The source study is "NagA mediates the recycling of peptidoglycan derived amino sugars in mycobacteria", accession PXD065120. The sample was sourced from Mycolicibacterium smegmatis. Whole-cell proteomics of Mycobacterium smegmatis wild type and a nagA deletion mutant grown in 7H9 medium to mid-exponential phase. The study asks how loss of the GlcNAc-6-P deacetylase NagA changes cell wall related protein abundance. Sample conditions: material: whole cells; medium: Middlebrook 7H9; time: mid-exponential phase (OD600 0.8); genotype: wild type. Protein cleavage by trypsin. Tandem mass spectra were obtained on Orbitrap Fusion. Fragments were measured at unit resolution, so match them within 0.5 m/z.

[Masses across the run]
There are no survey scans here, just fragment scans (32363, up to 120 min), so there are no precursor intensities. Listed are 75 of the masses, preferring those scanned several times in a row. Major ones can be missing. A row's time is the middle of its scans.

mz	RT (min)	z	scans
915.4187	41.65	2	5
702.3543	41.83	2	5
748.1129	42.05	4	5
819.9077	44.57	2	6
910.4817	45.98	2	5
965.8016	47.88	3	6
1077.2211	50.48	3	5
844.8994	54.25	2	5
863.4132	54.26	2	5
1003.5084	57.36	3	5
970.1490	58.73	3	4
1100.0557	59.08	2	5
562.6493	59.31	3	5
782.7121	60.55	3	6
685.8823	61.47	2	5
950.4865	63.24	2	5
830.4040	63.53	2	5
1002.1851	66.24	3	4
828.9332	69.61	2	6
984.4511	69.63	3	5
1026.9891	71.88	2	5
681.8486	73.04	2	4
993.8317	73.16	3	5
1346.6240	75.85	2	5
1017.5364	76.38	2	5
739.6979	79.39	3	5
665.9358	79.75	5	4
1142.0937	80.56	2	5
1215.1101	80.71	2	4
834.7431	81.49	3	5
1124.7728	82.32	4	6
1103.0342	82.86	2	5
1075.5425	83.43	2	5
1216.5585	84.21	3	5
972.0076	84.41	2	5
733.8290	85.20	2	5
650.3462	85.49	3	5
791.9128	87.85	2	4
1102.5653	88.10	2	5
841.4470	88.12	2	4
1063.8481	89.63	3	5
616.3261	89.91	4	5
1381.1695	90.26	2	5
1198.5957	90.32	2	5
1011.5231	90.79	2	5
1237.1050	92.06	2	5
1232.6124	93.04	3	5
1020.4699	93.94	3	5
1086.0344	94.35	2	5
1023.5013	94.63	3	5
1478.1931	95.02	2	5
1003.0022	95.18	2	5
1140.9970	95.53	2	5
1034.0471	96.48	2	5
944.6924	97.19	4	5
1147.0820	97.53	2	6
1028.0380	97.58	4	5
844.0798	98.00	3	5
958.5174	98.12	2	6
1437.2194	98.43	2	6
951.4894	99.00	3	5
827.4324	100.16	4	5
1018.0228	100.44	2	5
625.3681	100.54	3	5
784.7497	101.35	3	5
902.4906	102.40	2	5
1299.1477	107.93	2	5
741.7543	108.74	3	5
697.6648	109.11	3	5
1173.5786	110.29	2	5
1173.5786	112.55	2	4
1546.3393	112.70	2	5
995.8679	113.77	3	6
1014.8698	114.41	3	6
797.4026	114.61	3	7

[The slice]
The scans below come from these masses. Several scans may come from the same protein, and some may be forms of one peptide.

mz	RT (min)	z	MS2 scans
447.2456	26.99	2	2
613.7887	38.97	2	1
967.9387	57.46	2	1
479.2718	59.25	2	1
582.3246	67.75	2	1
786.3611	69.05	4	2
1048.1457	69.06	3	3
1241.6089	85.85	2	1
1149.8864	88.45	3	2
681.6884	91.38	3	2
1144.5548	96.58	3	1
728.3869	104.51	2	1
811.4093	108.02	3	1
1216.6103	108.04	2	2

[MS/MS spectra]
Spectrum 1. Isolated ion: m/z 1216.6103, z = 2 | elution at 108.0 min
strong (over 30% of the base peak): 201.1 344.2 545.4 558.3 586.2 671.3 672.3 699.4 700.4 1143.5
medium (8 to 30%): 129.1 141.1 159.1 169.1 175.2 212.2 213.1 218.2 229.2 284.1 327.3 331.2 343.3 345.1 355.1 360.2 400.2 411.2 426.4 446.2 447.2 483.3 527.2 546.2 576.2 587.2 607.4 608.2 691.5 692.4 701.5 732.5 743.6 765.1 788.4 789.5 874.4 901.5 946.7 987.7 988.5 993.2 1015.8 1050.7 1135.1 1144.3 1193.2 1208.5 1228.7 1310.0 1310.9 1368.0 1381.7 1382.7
Candidates:
1. GEFDHLPEQAFFLIGGLDDLAK (90%)
Protein: ATP synthase subunit beta (atpD, A0R200)
Ion assignments: 218.2 [y2], 331.2 [y3], 446.2 [y4], 788.4 [y8], 901.5 [y9], 586.2 [b5], 699.4 [b6], 1143.5 [b21++], 129.1 [y1-H2O], 201.1 [y2-NH3], 169.1 [b2-H2O], 159.1 [a2], 558.3 [a5], 671.3 [a6], 700.4 [b6 iso1], 789.5 [y8 iso1]

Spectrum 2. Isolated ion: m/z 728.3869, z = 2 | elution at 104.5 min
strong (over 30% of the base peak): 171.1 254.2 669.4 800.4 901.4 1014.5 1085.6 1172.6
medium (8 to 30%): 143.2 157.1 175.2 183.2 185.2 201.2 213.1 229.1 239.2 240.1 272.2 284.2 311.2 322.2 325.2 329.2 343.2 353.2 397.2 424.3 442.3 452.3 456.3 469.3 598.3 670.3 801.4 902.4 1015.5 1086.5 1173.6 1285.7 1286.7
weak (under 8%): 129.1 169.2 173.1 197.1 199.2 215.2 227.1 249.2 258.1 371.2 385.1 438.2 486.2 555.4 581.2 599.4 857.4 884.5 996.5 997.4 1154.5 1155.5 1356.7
Candidates:
1. VALSALTMAEFFR (99%)
Protein: ATP synthase subunit beta (atpD, A0R200)
Ion assignments: 175.2 [y1], 322.2 [y2], 469.3 [y3], 598.3 [y4], 669.4 [y5], 800.4 [y6], 901.4 [y7], 1014.5 [y8], 1085.6 [y9], 1172.6 [y10], 1285.7 [y11], 1356.7 [y12], 171.1 [b2], 284.2 [b3], 371.2 [b4], 442.3 [b5], 555.4 [b6], 157.1 [y1-H2O], 452.3 [y3-NH3], 581.2 [y4-NH3], 884.5 [y7-NH3], 996.5 [y8-H2O], 1154.5 [y10-H2O], 353.2 [b4-H2O], 424.3 [b5-H2O], 143.2 [a2], 343.2 [a4], 599.4 [y4 iso1], 670.3 [y5 iso1], 801.4 [y6 iso1], 902.4 [y7 iso1], 1015.5 [y8 iso1], 1086.5 [y9 iso1], 1173.6 [y10 iso1], 1286.7 [y11 iso1]

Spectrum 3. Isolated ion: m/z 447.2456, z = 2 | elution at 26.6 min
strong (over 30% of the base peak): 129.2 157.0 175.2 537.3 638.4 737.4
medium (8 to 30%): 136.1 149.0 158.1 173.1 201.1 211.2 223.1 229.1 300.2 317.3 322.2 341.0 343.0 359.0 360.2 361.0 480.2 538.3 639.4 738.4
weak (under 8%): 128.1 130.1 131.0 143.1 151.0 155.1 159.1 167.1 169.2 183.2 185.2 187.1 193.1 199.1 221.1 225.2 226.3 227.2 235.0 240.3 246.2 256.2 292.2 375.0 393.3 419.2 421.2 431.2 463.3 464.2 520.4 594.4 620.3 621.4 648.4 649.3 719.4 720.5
Candidates:
1. GVVTGYAAR (99%)
Protein: Leucine-responsive regulatory protein (MSMEG_1763, A0QT97)
Ion assignments: 175.2 [y1], 246.2 [y2], 317.3 [y3], 480.2 [y4], 537.3 [y5], 638.4 [y6], 737.4 [y7], 157.0 [b2], 256.2 [b3], 648.4 [b7], 229.1 [y2-NH3], 300.2 [y3-NH3], 463.3 [y4-NH3], 520.4 [y5-NH3], 129.2 [a2], 136.1 [imm Y], 538.3 [y5 iso1], 639.4 [y6 iso1], 649.3 [b7 iso1], 738.4 [y7 iso1]

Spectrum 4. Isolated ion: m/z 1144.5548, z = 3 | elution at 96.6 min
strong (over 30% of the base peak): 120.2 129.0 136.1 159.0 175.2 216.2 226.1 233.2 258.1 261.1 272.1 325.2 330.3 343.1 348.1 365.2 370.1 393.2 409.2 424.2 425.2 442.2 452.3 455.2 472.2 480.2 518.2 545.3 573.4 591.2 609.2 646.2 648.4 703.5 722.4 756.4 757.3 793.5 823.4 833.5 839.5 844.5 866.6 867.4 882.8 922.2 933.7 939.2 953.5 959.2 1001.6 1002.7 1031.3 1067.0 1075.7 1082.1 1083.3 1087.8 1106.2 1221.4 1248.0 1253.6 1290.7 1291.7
Candidates:
1. FLSQNMM[Oxidation]AAEQFTGQPGSTVPLKETIEAFDK (55%)
2. FLSQNM[Oxidation]MAAEQFTGQPGSTVPLKETIEAFDK (35%)
Protein: ATP synthase subunit beta (atpD, A0R200)
Ion assignments under the best match: 409.2 [y3], 480.2 [y4], 609.2 [y5], 722.4 [y6], 823.4 [y7], 1290.7 [y11], 866.6 [y16++], 959.2 [y18++], 261.1 [b2], 348.1 [b3], 233.2 [a2], 120.2 [imm F]

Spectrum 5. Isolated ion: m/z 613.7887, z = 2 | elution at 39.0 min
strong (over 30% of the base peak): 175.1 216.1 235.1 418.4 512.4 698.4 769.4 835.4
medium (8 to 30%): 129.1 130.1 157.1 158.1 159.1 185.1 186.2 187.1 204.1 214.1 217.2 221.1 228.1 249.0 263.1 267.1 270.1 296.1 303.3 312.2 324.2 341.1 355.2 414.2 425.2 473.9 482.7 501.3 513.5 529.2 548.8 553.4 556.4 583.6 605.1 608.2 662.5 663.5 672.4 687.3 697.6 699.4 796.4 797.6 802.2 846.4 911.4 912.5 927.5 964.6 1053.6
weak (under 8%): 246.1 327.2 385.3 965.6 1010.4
Candidates:
1. DFEHWSIHR (99%)
Protein: ATP synthase subunit beta (atpD, A0R200)
Ion assignments: 175.1 [y1], 312.2 [y2], 425.2 [y3], 512.4 [y4], 698.4 [y5], 835.4 [y6], 418.4 [y6++], 964.6 [y7], 556.4 [y8++], 263.1 [b2], 529.2 [b4], 802.2 [b6], 157.1 [y1-H2O], 246.1 [b2-NH3], 235.1 [a2], 501.3 [a4], 687.3 [a5], 605.1 [prec-H2O++], 159.1 [imm W], 513.5 [y4 iso1], 699.4 [y5 iso1], 965.6 [y7 iso1]

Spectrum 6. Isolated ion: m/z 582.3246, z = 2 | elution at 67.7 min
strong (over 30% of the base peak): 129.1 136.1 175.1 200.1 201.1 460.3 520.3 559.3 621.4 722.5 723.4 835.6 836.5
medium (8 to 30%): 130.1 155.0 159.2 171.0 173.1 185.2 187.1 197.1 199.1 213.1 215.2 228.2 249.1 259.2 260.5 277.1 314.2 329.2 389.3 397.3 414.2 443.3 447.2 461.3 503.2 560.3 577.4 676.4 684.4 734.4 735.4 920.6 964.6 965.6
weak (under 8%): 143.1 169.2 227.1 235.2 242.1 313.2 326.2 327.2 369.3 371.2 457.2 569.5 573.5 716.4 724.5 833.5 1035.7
Candidates:
1. KLFELTEAGR (45%)
2. another sequence or form (55%)
Protein: Transcriptional regulator, PadR family protein (MSMEG_6227, A0R5K8), if the peptide is right
Ion assignments: 175.1 [y1], 1035.7 [y9], 242.1 [b2], 389.3 [b3], 215.2 [y2-NH3], 414.2 [y4-H2O], 371.2 [b3-H2O], 833.5 [a7], 573.5 [prec-H2O++]

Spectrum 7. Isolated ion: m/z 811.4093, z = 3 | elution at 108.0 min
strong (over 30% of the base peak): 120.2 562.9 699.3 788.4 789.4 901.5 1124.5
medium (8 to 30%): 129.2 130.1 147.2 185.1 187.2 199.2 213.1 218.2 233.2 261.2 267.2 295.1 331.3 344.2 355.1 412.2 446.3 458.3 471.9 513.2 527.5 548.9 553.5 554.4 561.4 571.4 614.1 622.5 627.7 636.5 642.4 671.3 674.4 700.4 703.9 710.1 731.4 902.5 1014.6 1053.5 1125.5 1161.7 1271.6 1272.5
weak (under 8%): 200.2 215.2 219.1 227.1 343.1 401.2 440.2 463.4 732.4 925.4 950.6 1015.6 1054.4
Same neutral mass as scan 1, in a different charge state and at about the same time. The peaks in common include that scan's b6, y2, y3, y4, y8 and y9.
Candidates:
1. GEFDHLPEQAFFLIGGLDDLAK (99%)
Protein: ATP synthase subunit beta (atpD, A0R200)
Ion assignments: 147.2 [y1], 218.2 [y2], 331.3 [y3], 446.3 [y4], 561.4 [y5], 674.4 [y6], 731.4 [y7], 788.4 [y8], 901.5 [y9], 1014.6 [y10], 1161.7 [y11], 187.2 [b2], 699.3 [b6], 925.4 [b8], 463.4 [b8++], 1053.5 [b9], 527.5 [b9++], 1124.5 [b10], 562.9 [b10++], 1271.6 [b11], 636.5 [b11++], 710.1 [b12++], 129.2 [y1-H2O], 671.3 [a6], 120.2 [imm F], 700.4 [b6 iso1], 732.4 [y7 iso1], 789.4 [y8 iso1], 902.5 [y9 iso1], 1015.6 [y10 iso1], 1054.4 [b9 iso1], 1125.5 [b10 iso1], 1272.5 [b11 iso1]

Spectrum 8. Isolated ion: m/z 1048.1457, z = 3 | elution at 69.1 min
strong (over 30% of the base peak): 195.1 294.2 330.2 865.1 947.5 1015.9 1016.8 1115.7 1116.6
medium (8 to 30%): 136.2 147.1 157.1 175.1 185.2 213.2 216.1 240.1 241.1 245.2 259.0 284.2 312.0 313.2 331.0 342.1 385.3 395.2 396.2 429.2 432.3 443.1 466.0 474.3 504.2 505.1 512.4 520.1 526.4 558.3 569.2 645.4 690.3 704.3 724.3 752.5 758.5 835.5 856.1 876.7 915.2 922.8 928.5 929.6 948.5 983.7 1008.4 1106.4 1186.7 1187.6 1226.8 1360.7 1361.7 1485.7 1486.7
Relative to scan 5, this peptide measures about 1915.85 Da heavier. The peaks in common include that scan's y1, y2, y4 and y6.
Candidates:
1. GHVFNALGDC[Carbamidomethyl]LDDPGYGKDFEHWSIHR (99%)
Protein: ATP synthase subunit beta (atpD, A0R200)
Ion assignments: 175.1 [y1], 312.0 [y2], 213.2 [y3++], 512.4 [y4], 835.5 [y6], 1226.8 [y9], 865.1 [y14++], 922.8 [y15++], 1116.6 [y18++], 983.7 [y25+++], 195.1 [b2], 294.2 [b3], 947.5 [y7-NH3], 856.1 [y14-H2O++], 136.2 [imm Y], 948.5 [y7-NH3 iso1]

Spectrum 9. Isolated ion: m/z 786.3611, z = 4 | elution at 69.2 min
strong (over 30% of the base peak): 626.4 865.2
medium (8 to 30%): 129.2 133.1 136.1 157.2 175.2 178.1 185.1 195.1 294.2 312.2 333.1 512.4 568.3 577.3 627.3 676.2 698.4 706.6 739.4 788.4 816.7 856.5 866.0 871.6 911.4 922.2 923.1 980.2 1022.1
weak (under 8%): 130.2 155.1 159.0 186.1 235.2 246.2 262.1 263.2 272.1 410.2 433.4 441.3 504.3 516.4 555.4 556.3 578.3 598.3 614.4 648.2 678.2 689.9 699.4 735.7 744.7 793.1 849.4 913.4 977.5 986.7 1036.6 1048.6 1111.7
The same neutral mass as scan 8, at another charge and at about the same time. Recurring here: that scan's b2, b3, y1, y2, y4 and y14++.
Candidates:
1. GHVFNALGDC[Carbamidomethyl]LDDPGYGKDFEHWSIHR (99%)
Protein: ATP synthase subunit beta (atpD, A0R200)
Ion assignments: 175.2 [y1], 312.2 [y2], 512.4 [y4], 698.4 [y5], 1111.7 [y8], 556.3 [y8++], 706.6 [y11++], 816.7 [y13++], 865.2 [y14++], 577.3 [y14+++], 980.2 [y16++], 1036.6 [y17++], 195.1 [b2], 294.2 [b3], 441.3 [b4], 555.4 [b5], 626.4 [b6], 739.4 [b7], 911.4 [b9], 598.3 [a6], 136.1 [imm Y], 159.0 [imm W], 627.3 [b6 iso1], 699.4 [y5 iso1]

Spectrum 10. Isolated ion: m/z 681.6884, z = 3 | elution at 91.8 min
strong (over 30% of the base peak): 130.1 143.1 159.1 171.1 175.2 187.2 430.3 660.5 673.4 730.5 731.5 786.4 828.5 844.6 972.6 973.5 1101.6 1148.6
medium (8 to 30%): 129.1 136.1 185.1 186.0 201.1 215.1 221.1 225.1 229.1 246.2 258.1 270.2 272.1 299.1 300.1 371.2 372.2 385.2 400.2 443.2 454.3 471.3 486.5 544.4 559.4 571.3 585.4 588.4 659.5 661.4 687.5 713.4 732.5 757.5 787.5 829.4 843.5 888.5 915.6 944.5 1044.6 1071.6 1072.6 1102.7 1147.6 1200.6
Candidates:
1. TREGNDLWVELADANVLK (98%)
Protein: ATP synthase subunit beta (atpD, A0R200)
Ion assignments: 544.4 [y5], 659.5 [y6], 730.5 [y7], 843.5 [y8], 972.6 [y9], 673.4 [b6], 786.4 [b7], 1200.6 [b10], 129.1 [y1-H2O], 713.4 [y7-NH3], 1071.6 [y10 or b9], 159.1 [imm W], 787.5 [b7 iso1], 973.5 [y9 iso1]

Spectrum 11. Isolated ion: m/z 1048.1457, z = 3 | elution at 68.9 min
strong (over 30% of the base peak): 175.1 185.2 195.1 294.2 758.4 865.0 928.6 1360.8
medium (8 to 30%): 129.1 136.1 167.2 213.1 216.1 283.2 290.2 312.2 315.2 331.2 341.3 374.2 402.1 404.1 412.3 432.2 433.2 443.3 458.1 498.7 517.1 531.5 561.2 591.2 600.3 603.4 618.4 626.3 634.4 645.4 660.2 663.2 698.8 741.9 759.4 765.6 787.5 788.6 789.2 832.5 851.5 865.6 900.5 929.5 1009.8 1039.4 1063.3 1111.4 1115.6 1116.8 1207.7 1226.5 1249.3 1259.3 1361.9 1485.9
Same precursor as scan 8 and at about the same time. Shared peaks include scan 8's b2, b3, y1, y2, y9, y14++ and y18++.
Candidates:
1. GHVFNALGDC[Carbamidomethyl]LDDPGYGKDFEHWSIHR (90%)
Protein: ATP synthase subunit beta (atpD, A0R200)
Ion assignments: 175.1 [y1], 312.2 [y2], 1226.5 [y9], 865.0 [y14++], 1116.8 [y18++], 1259.3 [y21++], 195.1 [b2], 294.2 [b3], 626.3 [b6], 698.8 [b13-H2O++], 167.2 [a2], 136.1 [imm Y]

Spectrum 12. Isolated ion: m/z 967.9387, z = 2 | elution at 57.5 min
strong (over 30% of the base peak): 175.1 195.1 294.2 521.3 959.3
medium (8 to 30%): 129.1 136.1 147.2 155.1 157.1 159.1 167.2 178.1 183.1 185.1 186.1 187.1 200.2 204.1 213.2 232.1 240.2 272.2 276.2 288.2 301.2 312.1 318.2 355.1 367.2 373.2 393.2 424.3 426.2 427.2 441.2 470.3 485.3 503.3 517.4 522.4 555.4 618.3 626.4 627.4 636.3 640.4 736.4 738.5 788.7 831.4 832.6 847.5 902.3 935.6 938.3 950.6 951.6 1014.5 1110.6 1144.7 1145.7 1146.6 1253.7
Compared with scan 11, the neutral mass is about 1207.55 Da lighter. Recurring here: scan 11's b2, b3 and b6.
Candidates:
1. GHVFNALGDC[Carbamidomethyl]LDDPGYGK (99%)
Protein: ATP synthase subunit beta (atpD, A0R200)
Ion assignments: 147.2 [y1], 204.1 [y2], 367.2 [y3], 424.3 [y4], 521.3 [y5], 636.3 [y6], 195.1 [b2], 294.2 [b3], 441.2 [b4], 555.4 [b5], 626.4 [b6], 129.1 [y1-H2O], 187.1 [y2-NH3], 503.3 [y5-H2O], 847.5 [y8-NH3], 276.2 [b3-H2O], 167.2 [a2], 959.3 [prec-H2O++], 136.1 [imm Y], 522.4 [y5 iso1], 627.4 [b6 iso1]

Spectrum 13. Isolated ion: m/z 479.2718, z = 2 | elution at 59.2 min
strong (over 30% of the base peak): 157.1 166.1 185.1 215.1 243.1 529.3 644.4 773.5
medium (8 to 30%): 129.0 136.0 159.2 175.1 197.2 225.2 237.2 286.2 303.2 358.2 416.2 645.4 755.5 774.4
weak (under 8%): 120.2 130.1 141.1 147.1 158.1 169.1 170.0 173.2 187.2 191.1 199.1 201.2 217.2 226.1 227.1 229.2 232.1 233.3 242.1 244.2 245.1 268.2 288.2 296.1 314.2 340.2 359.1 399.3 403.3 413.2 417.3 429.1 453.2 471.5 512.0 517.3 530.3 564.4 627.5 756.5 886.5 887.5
Candidates:
1. ALEDLLQR (99%)
Protein: Leucine-responsive regulatory protein (MSMEG_1763, A0QT97)
Ion assignments: 175.1 [y1], 303.2 [y2], 416.2 [y3], 529.3 [y4], 644.4 [y5], 773.5 [y6], 886.5 [y7], 185.1 [b2], 314.2 [b3], 429.1 [b4], 399.3 [y3-NH3], 157.1 [a2 or y1-H2O], 286.2 [a3 or y2-NH3], 755.5 [y6-H2O or a7], 417.3 [y3 iso1], 530.3 [y4 iso1], 645.4 [y5 iso1], 774.4 [y6 iso1]

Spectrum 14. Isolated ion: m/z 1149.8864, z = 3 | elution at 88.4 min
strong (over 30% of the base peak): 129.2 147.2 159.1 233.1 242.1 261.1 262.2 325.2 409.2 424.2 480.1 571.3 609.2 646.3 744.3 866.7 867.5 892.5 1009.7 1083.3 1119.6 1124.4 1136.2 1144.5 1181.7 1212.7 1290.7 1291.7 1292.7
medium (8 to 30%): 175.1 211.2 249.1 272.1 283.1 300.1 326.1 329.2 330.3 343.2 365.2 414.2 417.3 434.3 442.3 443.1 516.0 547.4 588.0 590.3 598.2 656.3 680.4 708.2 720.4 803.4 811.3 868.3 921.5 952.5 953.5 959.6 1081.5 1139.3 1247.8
Candidates:
1. FLSQNM[Oxidation]M[Oxidation]AAEQFTGQPGSTVPLKETIEAFDK (90%)
Protein: ATP synthase subunit beta (atpD, A0R200)
Ion assignments: 147.2 [y1], 262.2 [y2], 409.2 [y3], 480.1 [y4], 609.2 [y5], 952.5 [y8], 1290.7 [y11], 866.7 [y16++], 1009.7 [y19++], 1083.3 [y20++], 953.5 [y26+++], 261.1 [b2], 590.3 [b5], 129.2 [y1-H2O], 921.5 [y17-H2O++], 720.4 [b6-NH3], 233.1 [a2]

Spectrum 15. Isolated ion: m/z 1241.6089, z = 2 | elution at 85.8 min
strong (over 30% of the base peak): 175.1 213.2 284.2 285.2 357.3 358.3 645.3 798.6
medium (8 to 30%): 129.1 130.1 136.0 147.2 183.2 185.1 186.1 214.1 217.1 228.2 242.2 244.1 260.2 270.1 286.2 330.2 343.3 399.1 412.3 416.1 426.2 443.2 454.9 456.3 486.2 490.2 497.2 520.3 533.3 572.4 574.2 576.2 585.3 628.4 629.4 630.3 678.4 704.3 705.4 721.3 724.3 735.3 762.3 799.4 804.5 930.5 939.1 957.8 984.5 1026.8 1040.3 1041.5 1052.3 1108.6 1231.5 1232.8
Candidates:
1. FLSQNMMAAEQFTGQPGSTVPLK (90%)
Protein: ATP synthase subunit beta (atpD, A0R200)
Ion assignments: 147.2 [y1], 260.2 [y2], 357.3 [y3], 456.3 [y4], 798.6 [y8], 1231.5 [y12], 721.3 [b6], 129.1 [y1-H2O], 242.2 [y2-H2O], 330.2 [b3-H2O], 704.3 [b6-NH3], 358.3 [y3 iso1], 799.4 [y8 iso1]

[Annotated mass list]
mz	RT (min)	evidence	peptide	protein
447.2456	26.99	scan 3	GVVTGYAAR	Leucine-responsive regulatory protein (A0QT97)
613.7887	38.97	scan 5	DFEHWSIHR	atpD
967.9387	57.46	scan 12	GHVFNALGDC[Carbamidomethyl]LDDPGYGK	atpD
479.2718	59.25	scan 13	ALEDLLQR	Leucine-responsive regulatory protein (A0QT97)
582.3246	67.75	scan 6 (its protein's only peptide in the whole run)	KLFELTEAGR (only a guess)	Transcriptional regulator, PadR family protein (A0R5K8), if the peptide is right (rests on one peptide)
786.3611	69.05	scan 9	GHVFNALGDC[Carbamidomethyl]LDDPGYGKDFEHWSIHR	atpD
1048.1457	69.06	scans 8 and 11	GHVFNALGDC[Carbamidomethyl]LDDPGYGKDFEHWSIHR	atpD
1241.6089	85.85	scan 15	FLSQNMMAAEQFTGQPGSTVPLK	atpD
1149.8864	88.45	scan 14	FLSQNM[Oxidation]M[Oxidation]AAEQFTGQPGSTVPLKETIEAFDK	atpD
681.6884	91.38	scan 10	TREGNDLWVELADANVLK	atpD
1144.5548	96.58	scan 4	FLSQNMM[Oxidation]AAEQFTGQPGSTVPLKETIEAFDK (site uncertain)	atpD
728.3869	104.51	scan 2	VALSALTMAEFFR	atpD
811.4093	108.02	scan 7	GEFDHLPEQAFFLIGGLDDLAK	atpD
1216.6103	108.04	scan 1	GEFDHLPEQAFFLIGGLDDLAK	atpD

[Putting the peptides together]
- Scans 1, 2, 4, 5, 7, 8, 9, 10, 11, 12, 14 and 15: 8 peptides of ATP synthase subunit beta (atpD, A0R200). These scans cover residues 96-122, 194-211, 230-242, 411-441 and 445-466 of its 475 residues.
- Scans 3 and 13: 2 peptides of Leucine-responsive regulatory protein (MSMEG_1763, A0QT97). These scans cover residues 56-64 and 124-131 of its 157 residues.